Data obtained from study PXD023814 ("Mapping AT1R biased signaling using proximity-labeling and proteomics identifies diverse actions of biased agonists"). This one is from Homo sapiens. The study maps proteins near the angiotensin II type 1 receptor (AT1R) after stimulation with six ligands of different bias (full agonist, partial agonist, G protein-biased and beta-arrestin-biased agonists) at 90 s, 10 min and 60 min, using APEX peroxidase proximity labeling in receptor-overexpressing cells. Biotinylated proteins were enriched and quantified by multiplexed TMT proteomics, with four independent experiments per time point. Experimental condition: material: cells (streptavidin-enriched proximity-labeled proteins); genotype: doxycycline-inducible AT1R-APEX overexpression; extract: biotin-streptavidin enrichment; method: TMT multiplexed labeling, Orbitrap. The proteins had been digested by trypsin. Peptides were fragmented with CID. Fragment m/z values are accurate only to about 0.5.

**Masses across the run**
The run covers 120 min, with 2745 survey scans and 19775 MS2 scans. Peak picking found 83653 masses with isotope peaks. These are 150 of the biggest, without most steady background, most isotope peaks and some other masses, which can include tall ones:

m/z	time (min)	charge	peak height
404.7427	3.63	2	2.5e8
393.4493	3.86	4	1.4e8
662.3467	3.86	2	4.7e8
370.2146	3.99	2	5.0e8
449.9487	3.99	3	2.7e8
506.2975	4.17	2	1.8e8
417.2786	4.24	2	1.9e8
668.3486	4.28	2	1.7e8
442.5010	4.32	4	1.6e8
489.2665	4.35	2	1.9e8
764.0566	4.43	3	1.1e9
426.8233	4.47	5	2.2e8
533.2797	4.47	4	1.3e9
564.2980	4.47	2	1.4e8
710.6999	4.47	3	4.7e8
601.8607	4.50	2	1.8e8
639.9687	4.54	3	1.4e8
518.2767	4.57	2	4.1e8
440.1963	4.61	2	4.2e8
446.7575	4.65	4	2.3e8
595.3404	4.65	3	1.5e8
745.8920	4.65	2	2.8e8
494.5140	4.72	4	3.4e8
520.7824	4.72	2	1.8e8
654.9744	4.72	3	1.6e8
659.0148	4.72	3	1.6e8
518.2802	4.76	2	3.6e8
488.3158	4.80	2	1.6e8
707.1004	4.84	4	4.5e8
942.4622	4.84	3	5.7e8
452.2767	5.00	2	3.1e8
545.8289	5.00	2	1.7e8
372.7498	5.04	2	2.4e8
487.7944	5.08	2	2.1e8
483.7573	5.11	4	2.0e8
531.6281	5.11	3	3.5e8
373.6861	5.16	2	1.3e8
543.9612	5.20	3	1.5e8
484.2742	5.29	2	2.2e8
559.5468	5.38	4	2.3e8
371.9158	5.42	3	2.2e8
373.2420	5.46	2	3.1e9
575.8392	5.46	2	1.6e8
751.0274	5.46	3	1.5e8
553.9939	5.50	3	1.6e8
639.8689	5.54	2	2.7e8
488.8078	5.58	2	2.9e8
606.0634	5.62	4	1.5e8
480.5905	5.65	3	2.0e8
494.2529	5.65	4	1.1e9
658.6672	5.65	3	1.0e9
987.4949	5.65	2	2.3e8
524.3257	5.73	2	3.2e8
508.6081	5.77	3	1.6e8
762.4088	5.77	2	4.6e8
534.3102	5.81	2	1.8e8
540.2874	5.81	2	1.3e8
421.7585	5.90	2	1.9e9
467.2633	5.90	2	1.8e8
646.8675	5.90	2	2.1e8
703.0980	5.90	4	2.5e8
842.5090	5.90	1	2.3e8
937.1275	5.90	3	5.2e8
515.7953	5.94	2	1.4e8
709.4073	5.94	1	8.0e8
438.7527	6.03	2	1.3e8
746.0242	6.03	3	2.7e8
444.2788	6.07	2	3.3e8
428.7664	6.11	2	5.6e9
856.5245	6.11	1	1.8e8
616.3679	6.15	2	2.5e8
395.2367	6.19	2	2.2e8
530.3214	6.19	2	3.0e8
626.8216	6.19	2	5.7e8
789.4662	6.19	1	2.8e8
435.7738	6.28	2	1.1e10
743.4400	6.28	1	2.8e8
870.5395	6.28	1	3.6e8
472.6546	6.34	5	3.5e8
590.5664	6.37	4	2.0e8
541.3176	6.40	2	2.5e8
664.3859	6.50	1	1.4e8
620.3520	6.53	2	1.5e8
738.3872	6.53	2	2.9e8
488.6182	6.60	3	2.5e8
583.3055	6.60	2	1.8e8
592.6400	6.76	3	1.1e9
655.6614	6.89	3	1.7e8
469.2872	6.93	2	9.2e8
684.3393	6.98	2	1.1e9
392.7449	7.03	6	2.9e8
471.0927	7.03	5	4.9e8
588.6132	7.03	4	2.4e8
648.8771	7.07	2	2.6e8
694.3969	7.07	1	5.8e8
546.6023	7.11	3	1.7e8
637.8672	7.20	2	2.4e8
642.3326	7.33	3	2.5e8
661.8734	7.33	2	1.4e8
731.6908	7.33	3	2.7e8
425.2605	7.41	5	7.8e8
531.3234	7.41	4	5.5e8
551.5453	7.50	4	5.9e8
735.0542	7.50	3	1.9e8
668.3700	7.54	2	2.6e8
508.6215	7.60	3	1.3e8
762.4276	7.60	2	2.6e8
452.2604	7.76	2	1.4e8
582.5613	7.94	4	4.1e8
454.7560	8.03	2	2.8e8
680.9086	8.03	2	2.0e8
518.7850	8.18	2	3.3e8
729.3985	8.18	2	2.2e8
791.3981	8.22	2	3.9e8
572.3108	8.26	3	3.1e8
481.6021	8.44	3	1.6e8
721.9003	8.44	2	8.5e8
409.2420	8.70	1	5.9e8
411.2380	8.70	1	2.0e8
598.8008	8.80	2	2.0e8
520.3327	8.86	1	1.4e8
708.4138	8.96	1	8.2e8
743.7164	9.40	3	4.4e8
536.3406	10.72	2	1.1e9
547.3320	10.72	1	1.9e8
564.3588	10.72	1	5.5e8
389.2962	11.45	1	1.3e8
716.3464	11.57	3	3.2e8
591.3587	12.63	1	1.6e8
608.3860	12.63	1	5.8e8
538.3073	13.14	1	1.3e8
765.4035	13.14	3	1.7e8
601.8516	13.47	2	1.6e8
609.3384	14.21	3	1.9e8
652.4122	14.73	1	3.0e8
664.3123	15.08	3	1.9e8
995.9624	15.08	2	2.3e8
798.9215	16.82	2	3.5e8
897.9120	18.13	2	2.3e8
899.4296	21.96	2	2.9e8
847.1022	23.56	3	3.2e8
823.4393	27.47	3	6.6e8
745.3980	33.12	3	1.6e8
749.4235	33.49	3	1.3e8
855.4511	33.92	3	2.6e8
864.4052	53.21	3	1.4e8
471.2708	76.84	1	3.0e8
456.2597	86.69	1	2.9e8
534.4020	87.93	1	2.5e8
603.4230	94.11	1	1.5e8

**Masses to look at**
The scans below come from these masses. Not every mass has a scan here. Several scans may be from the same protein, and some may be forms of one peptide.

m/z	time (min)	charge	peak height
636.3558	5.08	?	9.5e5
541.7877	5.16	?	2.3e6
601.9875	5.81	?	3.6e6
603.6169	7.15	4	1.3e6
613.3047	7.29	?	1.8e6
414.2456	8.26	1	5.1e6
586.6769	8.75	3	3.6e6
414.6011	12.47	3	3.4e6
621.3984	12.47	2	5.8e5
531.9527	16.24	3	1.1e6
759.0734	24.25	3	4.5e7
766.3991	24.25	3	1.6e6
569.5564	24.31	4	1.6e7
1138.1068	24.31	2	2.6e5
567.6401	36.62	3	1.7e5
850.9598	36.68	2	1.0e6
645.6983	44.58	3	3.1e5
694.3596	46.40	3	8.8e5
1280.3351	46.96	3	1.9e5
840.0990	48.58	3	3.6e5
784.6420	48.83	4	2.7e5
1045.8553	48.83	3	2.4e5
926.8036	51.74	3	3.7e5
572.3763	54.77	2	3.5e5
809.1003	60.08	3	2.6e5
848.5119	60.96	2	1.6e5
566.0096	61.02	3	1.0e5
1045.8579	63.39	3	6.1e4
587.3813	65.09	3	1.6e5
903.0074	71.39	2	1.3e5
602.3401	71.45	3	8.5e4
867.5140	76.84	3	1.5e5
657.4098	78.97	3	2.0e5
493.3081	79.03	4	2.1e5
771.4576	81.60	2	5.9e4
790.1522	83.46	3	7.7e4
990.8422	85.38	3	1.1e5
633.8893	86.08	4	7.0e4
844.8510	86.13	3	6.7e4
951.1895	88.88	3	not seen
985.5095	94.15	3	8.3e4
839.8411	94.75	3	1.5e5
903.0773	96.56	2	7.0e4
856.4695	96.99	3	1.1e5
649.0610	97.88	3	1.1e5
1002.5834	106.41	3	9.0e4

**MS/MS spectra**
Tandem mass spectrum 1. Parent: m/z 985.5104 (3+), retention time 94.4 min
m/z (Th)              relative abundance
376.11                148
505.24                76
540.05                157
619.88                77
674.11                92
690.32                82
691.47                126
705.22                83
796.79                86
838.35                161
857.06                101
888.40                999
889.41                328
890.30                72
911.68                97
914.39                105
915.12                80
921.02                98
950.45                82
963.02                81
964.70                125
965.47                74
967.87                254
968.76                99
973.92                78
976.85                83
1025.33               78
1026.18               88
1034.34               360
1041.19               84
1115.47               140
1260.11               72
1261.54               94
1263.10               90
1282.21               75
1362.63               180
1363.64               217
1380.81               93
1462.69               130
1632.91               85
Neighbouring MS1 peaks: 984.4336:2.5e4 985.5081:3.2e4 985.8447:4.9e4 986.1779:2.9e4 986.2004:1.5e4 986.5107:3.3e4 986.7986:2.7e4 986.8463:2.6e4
Ions assigned: 540.05 -> y4, 915.12 -> y7 +FID, 1261.54 -> y10 +FQA, 1362.63 -> y11 +T, 1034.34 -> y18^2+, 674.11 -> b4, 888.40 -> b6 +VD, 1380.81 -> b11, 796.79 -> b13^2+ +LV, 921.02 -> b15^2+ +TF, 376.11 -> y3-NH3, 1363.64 -> b11-NH3, 838.35 -> b14-H2O^2+, 889.41 -> b6 isotope
First choice: [+229.1629]-IMSLVDPNHSGLVTFQAFIDFMSR
Confidence: 0.90

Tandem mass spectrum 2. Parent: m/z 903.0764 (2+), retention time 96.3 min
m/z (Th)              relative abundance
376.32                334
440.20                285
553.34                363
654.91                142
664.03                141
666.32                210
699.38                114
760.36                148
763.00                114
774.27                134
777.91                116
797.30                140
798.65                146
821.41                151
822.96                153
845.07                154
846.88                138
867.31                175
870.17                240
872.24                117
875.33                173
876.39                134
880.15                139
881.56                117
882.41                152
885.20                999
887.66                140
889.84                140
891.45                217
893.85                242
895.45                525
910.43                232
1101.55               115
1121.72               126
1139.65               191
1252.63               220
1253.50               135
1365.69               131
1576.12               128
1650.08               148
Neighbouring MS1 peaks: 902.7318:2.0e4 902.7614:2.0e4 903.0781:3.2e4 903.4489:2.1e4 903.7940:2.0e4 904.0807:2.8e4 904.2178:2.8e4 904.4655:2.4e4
Ions assigned: 797.30 -> y7, 910.43 -> y8 +L, 1139.65 -> y10 +ND, 1252.63 -> y11 +I, 1365.69 -> y12 +L, 440.20 -> b2 +[+229.1629]-PL, 553.34 -> b3 +L, 895.45 -> b6 +IND, 1121.72 -> b8 +LL, 666.32 -> b4 or y6-H2O, 893.85 -> prec-H2O^2+, 1253.50 -> y11 isotope
First choice: [+229.1629]-PLLINDLLLVLSPR
Confidence: 0.80

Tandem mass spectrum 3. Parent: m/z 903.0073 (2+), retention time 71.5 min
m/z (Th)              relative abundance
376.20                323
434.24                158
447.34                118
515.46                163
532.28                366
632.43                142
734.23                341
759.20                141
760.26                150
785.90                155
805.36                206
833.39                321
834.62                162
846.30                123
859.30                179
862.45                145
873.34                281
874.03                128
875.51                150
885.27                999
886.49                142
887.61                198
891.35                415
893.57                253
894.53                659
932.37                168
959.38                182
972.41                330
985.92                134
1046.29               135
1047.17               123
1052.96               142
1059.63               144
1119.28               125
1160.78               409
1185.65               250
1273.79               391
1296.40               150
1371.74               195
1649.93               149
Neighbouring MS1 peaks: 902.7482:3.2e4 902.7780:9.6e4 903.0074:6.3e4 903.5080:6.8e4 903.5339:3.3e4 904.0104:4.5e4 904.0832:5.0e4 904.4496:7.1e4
Ions assigned: 532.28 -> y4, 759.20 -> y6 +NI, 873.34 -> y7 +N, 972.41 -> y8 +V, 1185.65 -> y10 +NV, 1371.74 -> y11 +W, 760.26 -> y12^2+ +F, 434.24 -> b2 +[+229.1629]-GF, 734.23 -> b4 +WN, 833.39 -> b5 +V, 932.37 -> b6 +V, 1046.29 -> b7 +N, 1160.78 -> b8 +N, 1273.79 -> b9 +I, 805.36 -> a5
First choice: [+229.1629]-GFWNVVNNIPFLR
Confidence: 0.99

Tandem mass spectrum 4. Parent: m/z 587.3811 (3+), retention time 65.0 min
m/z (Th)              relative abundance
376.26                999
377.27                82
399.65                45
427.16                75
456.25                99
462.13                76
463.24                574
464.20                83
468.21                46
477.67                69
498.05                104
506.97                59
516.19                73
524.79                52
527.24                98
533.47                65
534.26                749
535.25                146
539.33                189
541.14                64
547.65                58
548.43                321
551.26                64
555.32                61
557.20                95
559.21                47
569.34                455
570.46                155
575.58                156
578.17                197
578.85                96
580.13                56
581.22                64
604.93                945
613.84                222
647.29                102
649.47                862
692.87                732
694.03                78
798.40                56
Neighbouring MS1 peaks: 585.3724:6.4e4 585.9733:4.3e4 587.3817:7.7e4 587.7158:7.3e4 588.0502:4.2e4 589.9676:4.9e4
Ions assigned: 376.26 -> y1 +K[+229.1629], 463.24 -> y2 +S, 534.26 -> y3 +A, 647.29 -> y4 +I, 798.40 -> b6, 456.25 -> b7^2+ +I, 506.97 -> b8^2+ +T, 557.20 -> b9^2+ +T, 613.84 -> b10^2+ +I, 649.47 -> b11^2+ +A, 692.87 -> b12^2+ +S, 516.19 -> y3-H2O, 498.05 -> b8-H2O^2+, 548.43 -> b9-H2O^2+, 604.93 -> b10-H2O^2+, 377.27 -> y1 isotope, 464.20 -> y2 isotope, 535.25 -> y3 isotope
First choice: [+229.1629]-ATIGILITTIASK[+229.1629]
Confidence: 0.90

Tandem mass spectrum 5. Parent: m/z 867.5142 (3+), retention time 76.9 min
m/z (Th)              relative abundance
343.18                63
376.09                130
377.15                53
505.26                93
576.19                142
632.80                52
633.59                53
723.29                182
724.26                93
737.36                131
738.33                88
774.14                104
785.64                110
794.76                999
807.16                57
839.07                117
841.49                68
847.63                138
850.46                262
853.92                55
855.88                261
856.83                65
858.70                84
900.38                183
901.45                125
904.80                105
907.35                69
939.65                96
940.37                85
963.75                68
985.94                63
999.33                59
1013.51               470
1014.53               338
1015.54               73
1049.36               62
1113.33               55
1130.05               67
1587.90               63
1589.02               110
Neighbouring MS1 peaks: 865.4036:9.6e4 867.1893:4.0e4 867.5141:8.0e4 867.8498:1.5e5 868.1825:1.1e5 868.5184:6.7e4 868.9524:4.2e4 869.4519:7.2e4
Ions assigned: 376.09 -> y1 +K[+229.1629], 505.26 -> y2 +E, 576.19 -> y3 +A, 723.29 -> y4 +F, 907.35 -> y6 +LA, 1587.90 -> y12, 794.76 -> y12^2+, 1130.05 -> y18^2+, 343.18 -> b1 +[+229.1629]-I, 737.36 -> b5, 900.38 -> b6 +Y, 1013.51 -> b7 +I, 774.14 -> b12^2+, 847.63 -> b13^2+ +F, 939.65 -> b15^2+ +LA, 1113.33 -> b18^2+ +FAE, 724.26 -> y4 isotope, 901.45 -> b6 isotope, 1014.53 -> b7 isotope
First choice: [+229.1629]-IPALLYIPPTHTFLAFAEK[+229.1629]
Confidence: 0.99

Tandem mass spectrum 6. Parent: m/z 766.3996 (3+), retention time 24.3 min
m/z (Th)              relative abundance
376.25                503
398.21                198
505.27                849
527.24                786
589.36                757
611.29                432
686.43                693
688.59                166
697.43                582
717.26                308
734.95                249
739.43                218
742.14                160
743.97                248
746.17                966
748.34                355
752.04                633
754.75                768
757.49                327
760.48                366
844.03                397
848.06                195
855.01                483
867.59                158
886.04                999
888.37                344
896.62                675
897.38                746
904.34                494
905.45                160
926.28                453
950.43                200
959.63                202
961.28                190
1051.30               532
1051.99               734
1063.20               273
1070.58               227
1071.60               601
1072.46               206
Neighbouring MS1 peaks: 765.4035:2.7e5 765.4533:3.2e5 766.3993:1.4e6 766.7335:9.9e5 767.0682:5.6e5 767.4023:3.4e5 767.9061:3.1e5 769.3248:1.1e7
Ions assigned: 376.25 -> y1 +K[+229.1629], 505.27 -> y2 +E, 717.26 -> y4 +PD, 686.43 -> y10^2+, 743.97 -> y11^2+ +D, 855.01 -> y13^2+ +AE[+21.9819], 589.36 -> b3 +[+229.1629]-MLD, 926.28 -> b6 +AE[+21.9819]D, 897.38 -> b14^2+, 961.28 -> b15^2+ +E, 734.95 -> y11-H2O^2+, 760.48 -> prec-H2O^3+
First choice: [+229.1629]-MLDAEDIVNTARPDEK[+229.1629] plus a sodium ion in place of a proton (+21.982 Da), site not determined
Confidence: 0.40

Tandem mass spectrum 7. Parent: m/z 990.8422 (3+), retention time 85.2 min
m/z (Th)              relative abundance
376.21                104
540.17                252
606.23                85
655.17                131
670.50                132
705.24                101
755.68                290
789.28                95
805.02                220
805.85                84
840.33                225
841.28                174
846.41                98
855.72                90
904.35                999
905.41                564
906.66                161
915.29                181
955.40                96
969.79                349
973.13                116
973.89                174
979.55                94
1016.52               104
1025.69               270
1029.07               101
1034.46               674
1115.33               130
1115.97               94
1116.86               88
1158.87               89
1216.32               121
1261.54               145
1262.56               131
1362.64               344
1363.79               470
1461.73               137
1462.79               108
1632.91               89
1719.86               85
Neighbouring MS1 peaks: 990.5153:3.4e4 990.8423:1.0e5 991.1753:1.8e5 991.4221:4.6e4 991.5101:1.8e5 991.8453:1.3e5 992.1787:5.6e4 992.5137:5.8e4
Compared with scan 1, the neutral mass is about 16.00 Da heavier. The peaks in common include that scan's y4, y7, y10, y11 and y18^2+. Shifted by that mass, divided by the ion's charge: scan 1's b6 to 904.35, b13^2+ to 805.02.
Ions assigned: 540.17 -> y4, 655.17 -> y5 +D, 915.29 -> y7 +FI, 1261.54 -> y10 +FQA, 1362.64 -> y11 +T, 1461.73 -> y12 +V, 1034.46 -> y18^2+, 789.28 -> b5, 904.35 -> b6 +D, 1115.33 -> b8 +PN, 670.50 -> b10^2+ +HS, 755.68 -> b12^2+ +GL, 805.02 -> b13^2+ +V, 855.72 -> b14^2+ +T, 1158.87 -> b19^2+, 1216.32 -> b20^2+ +D, 846.41 -> b14-H2O^2+, 905.41 -> b6 isotope, 1262.56 -> y10 isotope, 1462.79 -> y12 isotope
First choice: [+229.1629]-IM[+15.9949]SLVDPNHSGLVTFQAFIDFMSR
Confidence: 0.90

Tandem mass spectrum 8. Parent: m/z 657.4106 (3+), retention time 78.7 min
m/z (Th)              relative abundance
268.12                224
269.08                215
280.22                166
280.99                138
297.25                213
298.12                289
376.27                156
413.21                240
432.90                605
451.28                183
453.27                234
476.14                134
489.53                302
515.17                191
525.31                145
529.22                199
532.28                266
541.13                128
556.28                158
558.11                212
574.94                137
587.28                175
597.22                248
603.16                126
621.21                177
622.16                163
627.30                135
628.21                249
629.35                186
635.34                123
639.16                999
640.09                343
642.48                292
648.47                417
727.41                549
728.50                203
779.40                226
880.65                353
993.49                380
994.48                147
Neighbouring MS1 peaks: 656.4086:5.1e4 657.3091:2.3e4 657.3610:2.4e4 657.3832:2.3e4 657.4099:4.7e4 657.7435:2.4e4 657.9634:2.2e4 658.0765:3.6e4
Ions assigned: 529.22 -> y4, 642.48 -> y5 +L, 779.40 -> y6 +H, 993.49 -> y8 +LT, 515.17 -> b3 +[+229.1629]-VAD, 628.21 -> b4 +L, 727.41 -> b5 +V, 432.90 -> b6^2+ +H, 489.53 -> b7^2+ +I, 587.28 -> b9-H2O^2+, 994.48 -> y8 isotope
First choice: [+229.1629]-VADLVHILTHLQLLR
Confidence: 0.99

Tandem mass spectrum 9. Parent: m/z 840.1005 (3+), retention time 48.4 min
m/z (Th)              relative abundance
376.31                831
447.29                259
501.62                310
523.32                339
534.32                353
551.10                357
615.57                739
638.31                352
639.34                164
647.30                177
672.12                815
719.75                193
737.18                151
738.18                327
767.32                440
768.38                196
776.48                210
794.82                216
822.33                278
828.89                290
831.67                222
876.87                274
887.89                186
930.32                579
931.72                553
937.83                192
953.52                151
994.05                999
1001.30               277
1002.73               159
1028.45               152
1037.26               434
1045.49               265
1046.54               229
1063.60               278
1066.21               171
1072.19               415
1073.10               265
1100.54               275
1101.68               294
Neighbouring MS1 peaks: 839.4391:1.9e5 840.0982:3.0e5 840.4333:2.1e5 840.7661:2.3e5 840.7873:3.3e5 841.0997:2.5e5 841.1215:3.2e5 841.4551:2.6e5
Ions assigned: 376.31 -> y1 +K[+229.1629], 523.32 -> y2 +F, 638.31 -> y3 +D, 767.32 -> y4 +E, 930.32 -> y5 +Y, 1045.49 -> y6 +D, 937.83 -> y14^2+, 1101.68 -> y17^2+ +LSQ, 1100.54 -> b9, 551.10 -> b9^2+, 615.57 -> b10^2+ +E, 672.12 -> b11^2+ +I, 737.18 -> b12^2+ +M, 876.87 -> b14^2+ +DY, 1072.19 -> b17^2+ +EDF, 1028.45 -> y6-NH3, 794.82 -> y11^2+ or b13^2+, 1001.30 -> y15^2+ or b8, 639.34 -> y3 isotope, 768.38 -> y4 isotope
First choice: [+229.1629]-SLSQEGVAVEIMDYEDFK[+229.1629]
Confidence: 0.99

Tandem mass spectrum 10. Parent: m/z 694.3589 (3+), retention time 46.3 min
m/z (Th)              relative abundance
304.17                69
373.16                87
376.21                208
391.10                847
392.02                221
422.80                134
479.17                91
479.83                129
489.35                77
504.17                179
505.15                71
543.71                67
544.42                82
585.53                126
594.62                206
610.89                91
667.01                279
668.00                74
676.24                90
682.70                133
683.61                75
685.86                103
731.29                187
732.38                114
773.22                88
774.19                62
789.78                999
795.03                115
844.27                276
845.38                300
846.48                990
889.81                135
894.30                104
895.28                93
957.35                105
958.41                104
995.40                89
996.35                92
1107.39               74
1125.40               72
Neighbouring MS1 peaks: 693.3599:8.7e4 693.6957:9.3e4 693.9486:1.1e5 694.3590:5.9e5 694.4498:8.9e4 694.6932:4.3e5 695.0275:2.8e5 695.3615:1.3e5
Ions assigned: 304.17 -> y2 +ER, 391.10 -> y3 +S, 504.17 -> y4 +L, 731.29 -> y6 +NL, 894.30 -> y7 +Y, 995.40 -> y8 +T, 773.22 -> b5, 844.27 -> b6 +A, 422.80 -> b6^2+, 957.35 -> b7 +I, 479.17 -> b7^2+, 543.71 -> b8^2+ +E, 594.62 -> b9^2+ +T, 676.24 -> b10^2+ +Y, 789.78 -> b12^2+ +NL, 889.81 -> b14^2+ +LS, 373.16 -> y3-H2O, 489.35 -> y8-H2O^2+, 1107.39 -> y9-NH3, 392.02 -> y3 isotope, 505.15 -> y4 isotope, 732.38 -> y6 isotope
First choice: [+229.1629]-EDIDAAIETYNLLSER
Confidence: 0.99

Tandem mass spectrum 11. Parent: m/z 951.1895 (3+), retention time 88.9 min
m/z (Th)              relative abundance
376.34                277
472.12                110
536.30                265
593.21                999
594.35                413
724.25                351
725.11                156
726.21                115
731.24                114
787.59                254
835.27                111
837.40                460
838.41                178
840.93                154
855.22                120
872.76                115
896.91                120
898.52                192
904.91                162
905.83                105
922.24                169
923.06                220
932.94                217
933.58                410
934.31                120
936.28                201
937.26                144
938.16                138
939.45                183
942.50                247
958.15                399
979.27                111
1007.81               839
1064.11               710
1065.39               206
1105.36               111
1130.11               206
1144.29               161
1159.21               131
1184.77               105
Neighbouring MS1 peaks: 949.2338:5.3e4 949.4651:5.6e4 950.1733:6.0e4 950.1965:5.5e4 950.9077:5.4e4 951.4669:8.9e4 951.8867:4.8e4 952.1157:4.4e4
Ions assigned: 376.34 -> y1 +K[+229.1629], 536.30 -> y2 +C[+57.0215], 593.21 -> y3 +G, 724.25 -> y4 +M, 837.40 -> y5 +I, 936.28 -> y6 +V, 1007.81 -> y7 +A, 939.45 -> y17^2+, 472.12 -> b2 +[+229.1629]-LE, 787.59 -> b14^2+, 922.24 -> b17^2+ +VGL, 594.35 -> y3 isotope, 725.11 -> y4 isotope, 838.41 -> y5 isotope, 937.26 -> y6 isotope
First choice: [+229.1629]-LEPGSVC[+57.0215]AVFGLGGVGLAVIMGC[+57.0215]K[+229.1629] selected as M+2
Confidence: 0.90

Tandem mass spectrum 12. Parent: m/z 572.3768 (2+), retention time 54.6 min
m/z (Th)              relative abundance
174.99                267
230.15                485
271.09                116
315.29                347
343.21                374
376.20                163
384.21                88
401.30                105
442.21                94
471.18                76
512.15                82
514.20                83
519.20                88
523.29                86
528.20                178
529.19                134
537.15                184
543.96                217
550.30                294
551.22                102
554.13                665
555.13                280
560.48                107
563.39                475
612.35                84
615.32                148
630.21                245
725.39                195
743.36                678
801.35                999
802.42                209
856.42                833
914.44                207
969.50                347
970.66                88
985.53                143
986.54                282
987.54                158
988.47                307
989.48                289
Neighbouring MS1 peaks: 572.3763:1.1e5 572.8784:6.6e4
Ions assigned: 174.99 -> y1 +R, 514.20 -> y4 +IIL, 615.32 -> y5 +T, 801.35 -> y6 +W, 343.21 -> b1 +[+229.1629]-I, 529.19 -> b2 +W, 630.21 -> b3 +T, 743.36 -> b4 +I, 856.42 -> b5 +I, 969.50 -> b6 +L, 271.09 -> y2-NH3, 384.21 -> y3-NH3, 612.35 -> b3-H2O, 725.39 -> b4-H2O, 315.29 -> a1, 401.30 -> y3 or y6^2+, 563.39 -> prec-H2O^2+, 802.42 -> y6 isotope, 970.66 -> b6 isotope
First choice: [+229.1629]-IWTIILR
Confidence: 0.99

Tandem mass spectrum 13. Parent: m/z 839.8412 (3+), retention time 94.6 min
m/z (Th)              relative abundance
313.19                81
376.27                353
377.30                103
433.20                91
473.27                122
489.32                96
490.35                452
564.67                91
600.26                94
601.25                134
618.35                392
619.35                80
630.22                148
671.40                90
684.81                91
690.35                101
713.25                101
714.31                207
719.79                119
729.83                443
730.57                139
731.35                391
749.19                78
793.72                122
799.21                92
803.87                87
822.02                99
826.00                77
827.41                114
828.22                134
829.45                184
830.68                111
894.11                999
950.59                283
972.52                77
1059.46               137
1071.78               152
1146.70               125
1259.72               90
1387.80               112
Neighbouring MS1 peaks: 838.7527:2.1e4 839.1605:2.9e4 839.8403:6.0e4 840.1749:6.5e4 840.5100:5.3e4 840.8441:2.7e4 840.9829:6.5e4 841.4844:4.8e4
Ions assigned: 376.27 -> y1 +K[+229.1629], 490.35 -> y2 +N, 618.35 -> y3 +Q, 731.35 -> y4 +L, 972.52 -> y6 +QI, 1059.46 -> y7 +S, 829.45 -> b5, 1146.70 -> b8 +STE, 1259.72 -> b9 +L, 1387.80 -> b10 +Q, 729.83 -> b11^2+ +A, 894.11 -> b14^2+ +SQI, 950.59 -> b15^2+ +L, 1071.78 -> b17^2+ +QN, 473.27 -> y2-NH3, 600.26 -> y3-H2O, 601.25 -> y3-NH3, 714.31 -> y4-NH3, 827.41 -> y5-NH3, 630.22 -> b9^2+ or y9^2+, 377.30 -> y1 isotope, 619.35 -> y3 isotope
First choice: [+229.1629]-LLLFLSTELQASQILQNK[+229.1629]
Confidence: 0.99

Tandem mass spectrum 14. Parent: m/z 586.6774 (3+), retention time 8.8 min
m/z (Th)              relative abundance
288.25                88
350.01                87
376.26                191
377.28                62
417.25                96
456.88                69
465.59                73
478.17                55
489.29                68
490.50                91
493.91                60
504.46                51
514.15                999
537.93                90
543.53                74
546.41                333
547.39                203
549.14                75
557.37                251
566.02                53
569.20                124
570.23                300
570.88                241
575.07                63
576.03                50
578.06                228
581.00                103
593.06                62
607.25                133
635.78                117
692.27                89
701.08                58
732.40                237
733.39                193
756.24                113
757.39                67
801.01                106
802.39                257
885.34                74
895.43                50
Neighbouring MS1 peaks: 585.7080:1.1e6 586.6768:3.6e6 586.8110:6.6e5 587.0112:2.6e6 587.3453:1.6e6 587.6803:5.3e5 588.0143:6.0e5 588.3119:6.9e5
Ions assigned: 376.26 -> y1 +K[+229.1629], 489.29 -> y2 +L, 546.41 -> y3 +G, 732.40 -> y5 +SV, 514.15 -> b7^2+, 557.37 -> b8^2+ +S, 607.25 -> b9^2+ +V, 635.78 -> b10^2+ +G, 692.27 -> b11^2+ +L, 581.00 -> prec-H2O^3+, 377.28 -> y1 isotope
First choice: [+229.1629]-REPLGEDSVGLK[+229.1629]
Confidence: 0.70

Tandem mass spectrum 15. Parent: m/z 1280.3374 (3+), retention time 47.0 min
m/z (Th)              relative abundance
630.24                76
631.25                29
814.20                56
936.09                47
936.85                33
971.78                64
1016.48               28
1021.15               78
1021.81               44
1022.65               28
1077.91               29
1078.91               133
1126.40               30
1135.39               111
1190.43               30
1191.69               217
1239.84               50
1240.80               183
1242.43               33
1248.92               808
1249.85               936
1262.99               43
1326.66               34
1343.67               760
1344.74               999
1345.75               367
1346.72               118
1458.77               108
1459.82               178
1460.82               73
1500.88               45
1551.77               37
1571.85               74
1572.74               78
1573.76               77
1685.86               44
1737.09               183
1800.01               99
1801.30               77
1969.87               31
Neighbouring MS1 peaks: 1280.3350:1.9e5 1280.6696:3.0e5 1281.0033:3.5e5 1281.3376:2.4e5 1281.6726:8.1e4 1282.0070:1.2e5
Ions assigned: 1343.67 -> y12, 1458.77 -> y13 +D, 1571.85 -> y14 +L, 630.24 -> b3 +[+229.1629]-RED, 936.09 -> b14^2+, 971.78 -> b15^2+ +A, 1021.15 -> b16^2+ +V, 1077.91 -> b17^2+ +N, 1248.92 -> b20^2+ +LLD, 1326.66 -> y12-NH3, 1239.84 -> b20-H2O^2+, 631.25 -> b3 isotope, 1572.74 -> y14 isotope
First choice: [+229.1629]-REDAITQQNTIQNEAVNLLDPGSSYLLQEPPR
Confidence: 0.90

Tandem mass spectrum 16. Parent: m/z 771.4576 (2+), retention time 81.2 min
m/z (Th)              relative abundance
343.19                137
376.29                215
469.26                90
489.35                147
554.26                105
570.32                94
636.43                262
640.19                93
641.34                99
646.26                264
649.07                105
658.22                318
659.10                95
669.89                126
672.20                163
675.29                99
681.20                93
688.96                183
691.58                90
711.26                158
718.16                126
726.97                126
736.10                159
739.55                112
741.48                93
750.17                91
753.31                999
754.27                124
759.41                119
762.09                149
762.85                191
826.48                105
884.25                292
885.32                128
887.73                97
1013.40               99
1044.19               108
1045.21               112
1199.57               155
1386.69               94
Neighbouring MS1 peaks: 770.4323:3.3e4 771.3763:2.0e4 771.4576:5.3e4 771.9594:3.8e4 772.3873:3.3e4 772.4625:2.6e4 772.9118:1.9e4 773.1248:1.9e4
Ions assigned: 1013.40 -> y8, 1199.57 -> y9 +W, 343.19 -> b1 +[+229.1629]-L, 640.19 -> b3-H2O, 753.31 -> b4-H2O, 658.22 -> y5 or b3, 884.25 -> y7 or b5, 754.27 -> b4-H2O isotope
First choice: [+229.1629]-LWELLC[+57.0215]PLLR
Confidence: 0.98

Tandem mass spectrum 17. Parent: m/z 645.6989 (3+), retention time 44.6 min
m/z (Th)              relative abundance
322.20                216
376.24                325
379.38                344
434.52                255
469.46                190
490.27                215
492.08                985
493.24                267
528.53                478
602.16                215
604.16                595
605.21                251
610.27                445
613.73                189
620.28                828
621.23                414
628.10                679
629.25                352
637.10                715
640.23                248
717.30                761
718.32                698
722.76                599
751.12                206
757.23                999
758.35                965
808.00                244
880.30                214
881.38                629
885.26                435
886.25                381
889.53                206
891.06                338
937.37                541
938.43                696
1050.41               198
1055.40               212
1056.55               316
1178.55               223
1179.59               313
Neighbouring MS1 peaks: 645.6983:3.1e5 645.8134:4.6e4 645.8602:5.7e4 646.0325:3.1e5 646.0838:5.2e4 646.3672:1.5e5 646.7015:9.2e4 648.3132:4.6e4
Ions assigned: 322.20 -> y2 +FR, 492.08 -> y4 +GI, 620.28 -> y5 +Q, 757.23 -> y6 +H, 885.26 -> y7 +Q, 1055.40 -> y9 +GL, 528.53 -> y9^2+, 610.27 -> y10^2+ +Y, 490.27 -> b2 +[+229.1629]-FI, 604.16 -> b3 +N, 717.30 -> b4 +L, 880.30 -> b5 +Y, 937.37 -> b6 +G, 1050.41 -> b7 +L, 1178.55 -> b8 +Q, 722.76 -> b10^2+ +HQ, 751.12 -> b11^2+ +G, 881.38 -> b13^2+ +IF, 602.16 -> y5-H2O, 493.24 -> y4 isotope, 605.21 -> b3 isotope, 621.23 -> y5 isotope
First choice: [+229.1629]-FINLYGLQHQGIFR
Confidence: 0.99

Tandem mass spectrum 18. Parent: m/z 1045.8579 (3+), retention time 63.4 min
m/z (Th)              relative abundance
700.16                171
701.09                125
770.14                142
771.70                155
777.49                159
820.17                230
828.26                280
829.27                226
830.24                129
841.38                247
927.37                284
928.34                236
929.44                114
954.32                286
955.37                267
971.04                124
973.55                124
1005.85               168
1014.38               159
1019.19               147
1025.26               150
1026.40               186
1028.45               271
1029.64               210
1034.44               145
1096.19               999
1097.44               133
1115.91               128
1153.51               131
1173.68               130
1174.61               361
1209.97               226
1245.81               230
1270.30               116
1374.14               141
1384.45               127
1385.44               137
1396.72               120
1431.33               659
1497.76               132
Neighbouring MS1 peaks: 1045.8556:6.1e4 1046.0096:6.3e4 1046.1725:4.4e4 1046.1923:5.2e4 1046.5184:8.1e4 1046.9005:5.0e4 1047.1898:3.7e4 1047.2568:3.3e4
Ions assigned: 828.26 -> y7, 1384.45 -> y11, 927.37 -> y15^2+, 770.14 -> b5, 841.38 -> b6 +A, 954.32 -> b7 +I, 1025.26 -> b8 +A, 1153.51 -> b9 +Q, 820.17 -> b13^2+, 1174.61 -> y20-H2O^2+, 1385.44 -> y11 isotope
First choice: [+229.1629]-VEQIAAIAQELNELDYYDSHN[+0.9840]VNTR
Confidence: 0.30
Alternatives: [+229.1629]-VEQIAAIAQELNELDYYDSHNVN[+0.9840]TR - 0.20; [+229.1629]-VEQIAAIAQELNELDYYDSHNVNTR selected as M+1 - 0.10

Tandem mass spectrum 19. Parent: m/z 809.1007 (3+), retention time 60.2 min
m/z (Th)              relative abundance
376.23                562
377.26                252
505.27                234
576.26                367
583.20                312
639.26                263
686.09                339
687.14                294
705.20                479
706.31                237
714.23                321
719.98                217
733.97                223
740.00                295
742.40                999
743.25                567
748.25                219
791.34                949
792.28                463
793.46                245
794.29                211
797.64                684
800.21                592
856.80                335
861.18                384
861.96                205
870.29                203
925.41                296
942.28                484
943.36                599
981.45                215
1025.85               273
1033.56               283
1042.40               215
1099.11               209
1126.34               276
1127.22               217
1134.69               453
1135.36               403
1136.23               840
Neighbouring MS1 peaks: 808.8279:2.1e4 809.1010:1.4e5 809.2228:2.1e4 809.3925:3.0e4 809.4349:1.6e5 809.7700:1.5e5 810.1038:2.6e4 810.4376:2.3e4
Ions assigned: 376.23 -> y1 +K[+229.1629], 505.27 -> y2 +E, 576.26 -> y3 +A, 705.20 -> y4 +E, 742.40 -> y11^2+, 800.21 -> y12^2+ +D, 856.80 -> y13^2+ +L, 1042.40 -> y16^2+ +QNE, 714.23 -> b4, 942.28 -> b6 +LD, 861.18 -> b13^2+, 1025.85 -> b16^2+ +EAE, 719.98 -> b11-H2O^2+, 925.41 -> b14^2+ or b6-NH3, 706.31 -> y4 isotope
First choice: [+229.1629]-LQNELDNVSTLLEEAEK[+229.1629] and a sodium ion in place of a proton (+21.982 Da), position not fixed by the fragments
Confidence: 0.90

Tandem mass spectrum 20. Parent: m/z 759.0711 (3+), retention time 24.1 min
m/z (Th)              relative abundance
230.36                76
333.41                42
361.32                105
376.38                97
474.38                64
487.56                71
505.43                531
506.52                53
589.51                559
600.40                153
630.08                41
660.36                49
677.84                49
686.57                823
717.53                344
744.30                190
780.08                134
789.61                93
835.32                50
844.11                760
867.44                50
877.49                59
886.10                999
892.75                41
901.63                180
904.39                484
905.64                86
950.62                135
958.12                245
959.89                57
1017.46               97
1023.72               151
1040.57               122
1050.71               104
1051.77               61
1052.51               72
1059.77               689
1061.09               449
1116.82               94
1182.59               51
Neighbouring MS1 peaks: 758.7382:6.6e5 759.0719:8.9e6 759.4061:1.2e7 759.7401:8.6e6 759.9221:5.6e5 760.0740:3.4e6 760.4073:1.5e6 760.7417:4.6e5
Ions assigned: 376.38 -> y1 +K[+229.1629], 505.43 -> y2 +E, 717.53 -> y4 +PD, 630.08 -> y9^2+, 686.57 -> y10^2+ +I, 744.30 -> y11^2+ +D, 844.11 -> y13^2+ +AE, 901.63 -> y14^2+ +D, 958.12 -> y15^2+ +L, 361.32 -> b1 +[+229.1629]-M, 474.38 -> b2 +L, 589.51 -> b3 +D, 660.36 -> b4 +A, 789.61 -> b5 +E, 904.39 -> b6 +D, 1017.46 -> b7 +I, 1116.82 -> b8 +V, 780.08 -> b12^2+, 886.10 -> b14^2+ +PD, 950.62 -> b15^2+ +E, 487.56 -> y2-H2O, 892.75 -> y14-H2O^2+, 333.41 -> a1, 506.52 -> y2 isotope
First choice: [+229.1629]-MLDAEDIVNTARPDEK[+229.1629]
Confidence: 0.99

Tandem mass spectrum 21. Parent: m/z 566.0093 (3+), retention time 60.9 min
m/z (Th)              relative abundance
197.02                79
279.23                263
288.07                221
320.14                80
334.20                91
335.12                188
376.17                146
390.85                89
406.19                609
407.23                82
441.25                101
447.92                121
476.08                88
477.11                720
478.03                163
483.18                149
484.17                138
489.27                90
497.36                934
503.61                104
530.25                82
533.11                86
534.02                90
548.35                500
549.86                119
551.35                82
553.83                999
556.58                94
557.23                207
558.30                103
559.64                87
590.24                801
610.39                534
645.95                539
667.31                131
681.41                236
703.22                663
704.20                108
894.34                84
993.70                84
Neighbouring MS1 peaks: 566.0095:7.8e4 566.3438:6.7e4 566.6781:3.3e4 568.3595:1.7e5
Ions assigned: 335.12 -> y2 +C[+57.0215]R, 406.19 -> y3 +A, 477.11 -> y4 +A, 590.24 -> y5 +L, 703.22 -> y6 +I, 667.31 -> b4, 390.85 -> b5^2+ +L, 894.34 -> b6 +N, 447.92 -> b6^2+, 497.36 -> b7^2+ +V, 553.83 -> b8^2+ +I, 610.39 -> b9^2+ +L, 645.95 -> b10^2+ +A, 681.41 -> b11^2+ +A, 407.23 -> y3 isotope, 478.03 -> y4 isotope, 704.20 -> y6 isotope
First choice: [+229.1629]-VQPILNVILAAC[+57.0215]R
Confidence: 0.99

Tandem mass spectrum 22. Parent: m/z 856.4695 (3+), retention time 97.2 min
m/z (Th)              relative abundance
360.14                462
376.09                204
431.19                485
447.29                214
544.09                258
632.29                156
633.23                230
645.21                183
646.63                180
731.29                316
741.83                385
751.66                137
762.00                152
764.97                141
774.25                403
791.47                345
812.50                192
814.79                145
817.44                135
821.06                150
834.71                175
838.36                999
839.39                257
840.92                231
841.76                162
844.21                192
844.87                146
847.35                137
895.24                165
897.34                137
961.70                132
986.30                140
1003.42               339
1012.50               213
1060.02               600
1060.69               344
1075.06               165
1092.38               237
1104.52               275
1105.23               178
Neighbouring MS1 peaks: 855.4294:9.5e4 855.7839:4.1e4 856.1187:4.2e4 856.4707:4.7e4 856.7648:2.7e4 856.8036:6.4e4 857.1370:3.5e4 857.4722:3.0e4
Ions assigned: 360.14 -> y3 +GQR, 431.19 -> y4 +A, 544.09 -> y5 +L, 645.21 -> y6 +T, 774.25 -> y7 +E, 986.30 -> y9 +VL, 844.21 -> b6, 1092.38 -> b8 +TF, 741.83 -> b12^2+, 791.47 -> b13^2+ +V, 840.92 -> b14^2+ +V, 897.34 -> b15^2+ +L, 1012.50 -> b17^2+ +ET, 1003.42 -> b17-H2O^2+, 1060.02 -> b18-H2O^2+
First choice: [+229.1629]-LAVDTDTFSFGVVVLETLAGQR
Confidence: 0.90

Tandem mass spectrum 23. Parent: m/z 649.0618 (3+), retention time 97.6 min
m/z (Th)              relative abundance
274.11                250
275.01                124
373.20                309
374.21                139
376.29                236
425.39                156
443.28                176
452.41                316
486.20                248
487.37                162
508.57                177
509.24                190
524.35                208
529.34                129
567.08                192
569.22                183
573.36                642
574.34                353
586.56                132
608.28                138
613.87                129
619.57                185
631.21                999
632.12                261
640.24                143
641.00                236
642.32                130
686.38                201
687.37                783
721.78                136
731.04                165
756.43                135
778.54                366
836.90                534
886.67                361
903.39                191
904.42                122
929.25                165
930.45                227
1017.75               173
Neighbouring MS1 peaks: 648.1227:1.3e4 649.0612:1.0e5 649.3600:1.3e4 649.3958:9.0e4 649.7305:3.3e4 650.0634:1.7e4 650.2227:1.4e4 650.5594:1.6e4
Ions assigned: 274.11 -> y2 +VR, 373.20 -> y3 +V, 486.20 -> y4 +L, 573.36 -> y5 +S, 686.38 -> y6 +L, 529.34 -> b3 +[+229.1629]-ISV, 642.32 -> b4 +I, 756.43 -> b5 +N, 903.39 -> b6 +F, 452.41 -> b6^2+, 509.24 -> b7^2+ +L, 687.37 -> b10^2+ +DQL, 836.90 -> b13^2+ +SLV, 904.42 -> b6 isotope
First choice: [+229.1629]-ISVINFLDQLSLVVR
Confidence: 0.99

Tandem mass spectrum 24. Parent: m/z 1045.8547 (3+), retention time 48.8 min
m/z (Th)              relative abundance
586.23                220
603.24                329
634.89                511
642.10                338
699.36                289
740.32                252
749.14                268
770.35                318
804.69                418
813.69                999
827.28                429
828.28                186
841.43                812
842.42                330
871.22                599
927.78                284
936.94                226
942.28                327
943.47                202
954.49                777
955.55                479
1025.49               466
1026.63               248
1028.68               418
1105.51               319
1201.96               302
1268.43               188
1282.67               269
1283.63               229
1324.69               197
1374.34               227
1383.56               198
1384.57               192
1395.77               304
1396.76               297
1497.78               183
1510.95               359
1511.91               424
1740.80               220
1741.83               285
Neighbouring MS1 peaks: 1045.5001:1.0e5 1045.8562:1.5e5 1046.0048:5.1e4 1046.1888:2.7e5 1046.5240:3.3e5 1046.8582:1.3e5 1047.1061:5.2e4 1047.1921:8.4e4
Ions assigned: 603.24 -> y5, 740.32 -> y6 +H, 827.28 -> y7 +S, 942.28 -> y8 +D, 1105.51 -> y9 +Y, 1268.43 -> y10 +Y, 634.89 -> y10^2+, 1383.56 -> y11 +D, 749.14 -> y12^2+ +L, 813.69 -> y13^2+ +E, 1740.80 -> y14 +N[+0.9840], 871.22 -> y14^2+, 927.78 -> y15^2+ +L, 586.23 -> b3 +[+229.1629]-VEQ, 699.36 -> b4 +I, 770.35 -> b5 +A, 841.43 -> b6 +A, 954.49 -> b7 +I, 1025.49 -> b8 +A, 1282.67 -> b10 +QE, 1395.77 -> b11 +L, 828.28 -> y7 isotope, 842.42 -> b6 isotope, 943.47 -> y8 isotope, 955.55 -> b7 isotope, 1026.63 -> b8 isotope, 1283.63 -> b10 isotope, 1384.57 -> y11 isotope, 1396.76 -> b11 isotope, 1741.83 -> y14 isotope
First choice: [+229.1629]-VEQIAAIAQELN[+0.9840]ELDYYDSHNVNTR
Confidence: 0.90

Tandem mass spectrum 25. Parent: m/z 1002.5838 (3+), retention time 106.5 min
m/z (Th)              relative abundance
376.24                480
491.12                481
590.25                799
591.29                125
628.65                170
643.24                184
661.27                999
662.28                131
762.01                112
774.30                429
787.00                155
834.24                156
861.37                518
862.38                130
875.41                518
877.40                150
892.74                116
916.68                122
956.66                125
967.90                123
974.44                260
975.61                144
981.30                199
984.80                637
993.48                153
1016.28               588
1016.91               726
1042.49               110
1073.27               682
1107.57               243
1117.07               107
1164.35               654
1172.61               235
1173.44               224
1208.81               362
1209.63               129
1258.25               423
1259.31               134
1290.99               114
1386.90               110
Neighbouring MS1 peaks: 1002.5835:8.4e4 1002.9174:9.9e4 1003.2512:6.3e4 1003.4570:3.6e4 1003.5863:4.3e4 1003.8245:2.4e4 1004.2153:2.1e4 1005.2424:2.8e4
Ions assigned: 376.24 -> y1 +K[+229.1629], 491.12 -> y2 +D, 590.25 -> y3 +V, 661.27 -> y4 +A, 774.30 -> y5 +L, 861.37 -> y6 +S, 974.44 -> y7 +L, 875.41 -> b6, 1172.61 -> b9 +PTV, 787.00 -> b13^2+, 981.30 -> b16^2+ +FLQ, 1016.91 -> b17^2+ +A, 1073.27 -> b18^2+ +L, 1117.07 -> b19^2+ +S, 1208.81 -> b21^2+ +LA, 1258.25 -> b22^2+ +V, 643.24 -> y4-H2O, 1107.57 -> b19-H2O^2+, 591.29 -> y3 isotope, 662.28 -> y4 isotope, 862.38 -> y6 isotope, 975.61 -> y7 isotope
First choice: [+229.1629]-ALYVQAPTVTIEGFLQALSLAVDK[+229.1629]
Confidence: 0.99

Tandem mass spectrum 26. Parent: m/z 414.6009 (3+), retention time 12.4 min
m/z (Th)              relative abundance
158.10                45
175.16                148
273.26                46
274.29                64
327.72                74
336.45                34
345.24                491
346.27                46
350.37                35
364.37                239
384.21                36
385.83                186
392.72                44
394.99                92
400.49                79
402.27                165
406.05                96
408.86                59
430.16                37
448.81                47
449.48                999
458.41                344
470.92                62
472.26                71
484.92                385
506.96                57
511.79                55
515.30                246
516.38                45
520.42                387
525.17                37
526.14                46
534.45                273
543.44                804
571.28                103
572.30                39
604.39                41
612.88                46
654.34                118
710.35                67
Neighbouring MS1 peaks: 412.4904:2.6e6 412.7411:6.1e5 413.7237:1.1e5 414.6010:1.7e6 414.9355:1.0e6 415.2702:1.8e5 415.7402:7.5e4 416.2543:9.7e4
Ions assigned: 175.16 -> y1 +R, 274.29 -> y2 +V, 364.37 -> y6^2+, 515.30 -> b3 +[+229.1629]-DLG, 484.92 -> b7^2+, 534.45 -> b8^2+ +V, 158.10 -> y1-NH3, 345.24 -> y3 or b1, 449.48 -> y8^2+ or b6^2+, 458.41 -> y4 or b2, 516.38 -> b3 isotope
First choice: [+229.1629]-DLGLRLAVR
Confidence: 0.99

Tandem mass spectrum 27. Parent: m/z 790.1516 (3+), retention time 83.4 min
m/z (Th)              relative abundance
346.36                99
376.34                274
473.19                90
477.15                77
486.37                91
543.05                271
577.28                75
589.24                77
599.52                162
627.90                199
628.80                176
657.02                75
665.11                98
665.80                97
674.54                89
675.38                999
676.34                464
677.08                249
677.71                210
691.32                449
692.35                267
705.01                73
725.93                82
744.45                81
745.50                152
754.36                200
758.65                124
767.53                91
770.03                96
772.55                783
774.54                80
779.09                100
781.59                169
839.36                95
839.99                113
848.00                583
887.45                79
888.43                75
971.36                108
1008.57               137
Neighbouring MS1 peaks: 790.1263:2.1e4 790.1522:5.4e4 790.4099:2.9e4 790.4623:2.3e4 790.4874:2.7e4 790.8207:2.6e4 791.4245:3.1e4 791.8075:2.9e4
Ions assigned: 376.34 -> y1 +K[+229.1629], 477.15 -> y2 +T, 675.38 -> y4 +PT, 887.45 -> y6 +VL, 744.45 -> b4, 971.36 -> b6 +NL, 599.52 -> b8^2+ +LL, 627.90 -> b9^2+ +G, 677.71 -> b10^2+ +V, 848.00 -> b13^2+ +QVL, 577.28 -> y9-H2O^2+, 676.34 -> y4 isotope
First choice: [+229.1629]-C[+57.0215]QLLNLLLGVQVLPTTK[+229.1629]
Confidence: 0.90

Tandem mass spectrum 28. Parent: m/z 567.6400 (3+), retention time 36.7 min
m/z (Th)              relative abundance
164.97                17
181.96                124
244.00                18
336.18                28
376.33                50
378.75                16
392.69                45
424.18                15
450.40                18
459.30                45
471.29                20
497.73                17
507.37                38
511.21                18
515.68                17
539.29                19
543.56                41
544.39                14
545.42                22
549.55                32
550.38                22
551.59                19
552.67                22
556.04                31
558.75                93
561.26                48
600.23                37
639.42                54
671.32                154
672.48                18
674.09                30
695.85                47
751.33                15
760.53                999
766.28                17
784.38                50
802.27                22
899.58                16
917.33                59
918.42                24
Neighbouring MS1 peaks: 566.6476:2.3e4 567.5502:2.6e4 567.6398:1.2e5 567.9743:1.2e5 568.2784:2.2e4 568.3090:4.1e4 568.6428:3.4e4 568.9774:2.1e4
Ions assigned: 181.96 -> y1 +Y, 561.26 -> y4 +HLE, 802.27 -> y6 +QL, 917.33 -> y7 +D, 459.30 -> y7^2+, 600.23 -> b3 +[+229.1629]-QLE, 671.32 -> b4 +A, 784.38 -> b5 +I, 639.42 -> b9^2+, 695.85 -> b10^2+ +L, 760.53 -> b11^2+ +E, 672.48 -> b4 isotope, 918.42 -> y7 isotope
First choice: [+229.1629]-QLEAIDQLHLEY
Confidence: 0.99

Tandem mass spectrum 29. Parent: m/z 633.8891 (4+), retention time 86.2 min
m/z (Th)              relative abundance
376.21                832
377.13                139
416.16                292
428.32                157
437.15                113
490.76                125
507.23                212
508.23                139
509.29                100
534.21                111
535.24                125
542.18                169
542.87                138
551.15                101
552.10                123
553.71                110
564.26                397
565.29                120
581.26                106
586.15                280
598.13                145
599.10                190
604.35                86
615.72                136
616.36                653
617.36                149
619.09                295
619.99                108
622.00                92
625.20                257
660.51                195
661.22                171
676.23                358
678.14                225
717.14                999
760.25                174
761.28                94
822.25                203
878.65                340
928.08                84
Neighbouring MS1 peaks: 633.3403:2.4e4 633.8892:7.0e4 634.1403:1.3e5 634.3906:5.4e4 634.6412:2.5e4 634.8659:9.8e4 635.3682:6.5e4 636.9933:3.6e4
Ions assigned: 376.21 -> y1 +K[+229.1629], 507.23 -> y2 +M, 564.26 -> y3 +G, 678.14 -> y4 +N, 660.51 -> b10^2+, 717.14 -> b11^2+ +I, 822.25 -> b13^2+ +PI, 878.65 -> b14^2+ +L, 928.08 -> b15^2+ +V, 377.13 -> y1 isotope, 565.29 -> y3 isotope
First choice: [+229.1629]-EVLASHLVQLIPILVNGMK[+229.1629]
Confidence: 0.99

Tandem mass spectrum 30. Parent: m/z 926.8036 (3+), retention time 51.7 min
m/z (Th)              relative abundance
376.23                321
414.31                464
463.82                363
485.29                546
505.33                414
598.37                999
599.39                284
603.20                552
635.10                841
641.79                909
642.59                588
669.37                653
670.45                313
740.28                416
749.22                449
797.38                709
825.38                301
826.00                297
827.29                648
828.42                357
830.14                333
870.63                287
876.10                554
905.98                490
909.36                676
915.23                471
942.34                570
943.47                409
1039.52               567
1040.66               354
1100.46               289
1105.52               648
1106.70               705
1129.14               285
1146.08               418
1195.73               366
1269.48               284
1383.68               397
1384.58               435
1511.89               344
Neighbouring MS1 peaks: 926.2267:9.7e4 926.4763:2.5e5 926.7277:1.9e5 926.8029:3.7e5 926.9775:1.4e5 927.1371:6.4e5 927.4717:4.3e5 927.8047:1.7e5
Against scan 24, this peptide measures about 357.15 Da lighter. Recurring here: scan 24's y5, y6, y7, y8, y9 and y12^2+.
Ions assigned: 603.20 -> y5, 740.28 -> y6 +H, 827.29 -> y7 +S, 942.34 -> y8 +D, 1105.52 -> y9 +Y, 749.22 -> y12^2+ +LDY, 870.63 -> y14^2+ +NE, 485.29 -> b3 +[+229.1629]-IAA, 598.37 -> b4 +I, 669.37 -> b5 +A, 797.38 -> b6 +Q, 1039.52 -> b8 +EL, 414.31 -> b2 or y7^2+, 599.39 -> b4 isotope, 670.45 -> b5 isotope, 828.42 -> y7 isotope, 943.47 -> y8 isotope, 1040.66 -> b8 isotope
First choice: [+229.1629]-IAAIAQELNELDYYDSHNVNTR
Confidence: 0.99

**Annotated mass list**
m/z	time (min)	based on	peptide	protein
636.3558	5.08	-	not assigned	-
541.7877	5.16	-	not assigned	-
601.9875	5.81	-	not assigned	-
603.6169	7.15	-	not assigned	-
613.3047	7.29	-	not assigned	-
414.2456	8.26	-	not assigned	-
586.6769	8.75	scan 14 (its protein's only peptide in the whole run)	[+229.1629]-REPLGEDSVGLK[+229.1629] (uncertain)	NOTCH1, if the peptide is right (rests on one peptide)
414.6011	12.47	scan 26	[+229.1629]-DLGLRLAVR	CLTCL1
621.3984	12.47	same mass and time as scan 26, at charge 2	[+229.1629]-DLGLRLAVR	CLTCL1
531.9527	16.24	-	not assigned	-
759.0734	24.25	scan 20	[+229.1629]-MLDAEDIVNTARPDEK[+229.1629]	ACTN4
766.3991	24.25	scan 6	[+229.1629]-MLDAEDIVNTARPDEK[+229.1629] with a sodium ion in place of a proton (+21.982 Da) (unlocalised) (only a guess)	ACTN4, if the peptide is right
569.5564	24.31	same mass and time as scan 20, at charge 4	[+229.1629]-MLDAEDIVNTARPDEK[+229.1629]	ACTN4
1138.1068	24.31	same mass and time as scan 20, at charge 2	[+229.1629]-MLDAEDIVNTARPDEK[+229.1629]	ACTN4
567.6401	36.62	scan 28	[+229.1629]-QLEAIDQLHLEY	ACTN4
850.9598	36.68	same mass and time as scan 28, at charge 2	[+229.1629]-QLEAIDQLHLEY	ACTN4
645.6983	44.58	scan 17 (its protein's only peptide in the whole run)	[+229.1629]-FINLYGLQHQGIFR	SRGAP1 (rests on one peptide)
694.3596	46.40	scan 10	[+229.1629]-EDIDAAIETYNLLSER	RRM1
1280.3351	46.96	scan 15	[+229.1629]-REDAITQQNTIQNEAVNLLDPGSSYLLQEPPR	PAWR
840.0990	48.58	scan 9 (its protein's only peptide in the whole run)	[+229.1629]-SLSQEGVAVEIMDYEDFK[+229.1629]	APOBEC3C (rests on one peptide)
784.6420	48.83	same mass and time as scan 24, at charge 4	[+229.1629]-VEQIAAIAQELN[+0.9840]ELDYYDSHNVNTR	ACTN4
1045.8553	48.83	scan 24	[+229.1629]-VEQIAAIAQELN[+0.9840]ELDYYDSHNVNTR	ACTN4
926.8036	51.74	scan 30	[+229.1629]-IAAIAQELNELDYYDSHNVNTR	ACTN4
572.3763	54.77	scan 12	[+229.1629]-IWTIILR	ACTN4 (or a close relative)
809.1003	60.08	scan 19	[+229.1629]-LQNELDNVSTLLEEAEK[+229.1629] with a sodium ion in place of a proton (+21.982 Da); the site is not settled	MYH10
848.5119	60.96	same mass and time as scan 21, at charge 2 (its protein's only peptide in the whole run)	[+229.1629]-VQPILNVILAAC[+57.0215]R	ANKRD50 (rests on one peptide)
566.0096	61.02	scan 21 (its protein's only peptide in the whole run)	[+229.1629]-VQPILNVILAAC[+57.0215]R	ANKRD50 (rests on one peptide)
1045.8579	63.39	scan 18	[+229.1629]-VEQIAAIAQELNELDYYDSHN[+0.9840]VNTR (only a guess)	ACTN4, if the peptide is right
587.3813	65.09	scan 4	[+229.1629]-ATIGILITTIASK[+229.1629]	TNPO2
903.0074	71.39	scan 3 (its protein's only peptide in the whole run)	[+229.1629]-GFWNVVNNIPFLR	PTGS2 (rests on one peptide)
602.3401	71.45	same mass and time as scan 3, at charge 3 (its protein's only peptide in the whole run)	[+229.1629]-GFWNVVNNIPFLR	PTGS2 (rests on one peptide)
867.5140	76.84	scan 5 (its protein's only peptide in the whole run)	[+229.1629]-IPALLYIPPTHTFLAFAEK[+229.1629]	NEU3 (rests on one peptide)
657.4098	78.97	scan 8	[+229.1629]-VADLVHILTHLQLLR	IRAK1
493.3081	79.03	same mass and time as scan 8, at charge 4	[+229.1629]-VADLVHILTHLQLLR	IRAK1
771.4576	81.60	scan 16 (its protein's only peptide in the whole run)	[+229.1629]-LWELLC[+57.0215]PLLR	PSME4 (rests on one peptide)
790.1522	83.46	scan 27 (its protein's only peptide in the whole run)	[+229.1629]-C[+57.0215]QLLNLLLGVQVLPTTK[+229.1629]	DSTYK (rests on one peptide)
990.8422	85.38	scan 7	[+229.1629]-IM[+15.9949]SLVDPNHSGLVTFQAFIDFMSR	ACTN4
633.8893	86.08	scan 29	[+229.1629]-EVLASHLVQLIPILVNGMK[+229.1629]	TNPO2
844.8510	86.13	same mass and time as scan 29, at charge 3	[+229.1629]-EVLASHLVQLIPILVNGMK[+229.1629]	TNPO2
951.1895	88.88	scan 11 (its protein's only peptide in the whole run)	[+229.1629]-LEPGSVC[+57.0215]AVFGLGGVGLAVIMGC[+57.0215]K[+229.1629] selected as M+2	ADH5 (rests on one peptide)
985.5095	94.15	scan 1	[+229.1629]-IMSLVDPNHSGLVTFQAFIDFMSR	ACTN4
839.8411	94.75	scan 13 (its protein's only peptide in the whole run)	[+229.1629]-LLLFLSTELQASQILQNK[+229.1629]	FAM98B (rests on one peptide)
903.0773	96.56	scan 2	[+229.1629]-PLLINDLLLVLSPR (uncertain)	CLTCL1, if the peptide is right
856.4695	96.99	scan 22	[+229.1629]-LAVDTDTFSFGVVVLETLAGQR	IRAK1
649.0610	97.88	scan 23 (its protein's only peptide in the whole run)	[+229.1629]-ISVINFLDQLSLVVR	LAGE3 (rests on one peptide)
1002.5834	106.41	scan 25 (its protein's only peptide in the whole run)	[+229.1629]-ALYVQAPTVTIEGFLQALSLAVDK[+229.1629]	TRIP13 (rests on one peptide)

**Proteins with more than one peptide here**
- Scans 1, 7, 12, 20, 24, 28 and 30: 6 peptides of Alpha-actinin-4 (ACTN4, O43707). These scans cover residues 146-152, 240-255, 470-494, 522-533 and 814-837 of its 911 residues. 1 of the peptides could also come from a close relative. Scans 6 and 18 may belong here too.
- Scans 4 and 29: 2 peptides of Transportin-2 (TNPO2, O14787). These scans cover residues 106-118 and 289-307 of its 897 residues.
- Scans 8 and 22: 2 peptides of Interleukin-1 receptor-associated kinase 1 (IRAK1, P51617). These scans cover residues 80-94 and 401-422 of its 712 residues.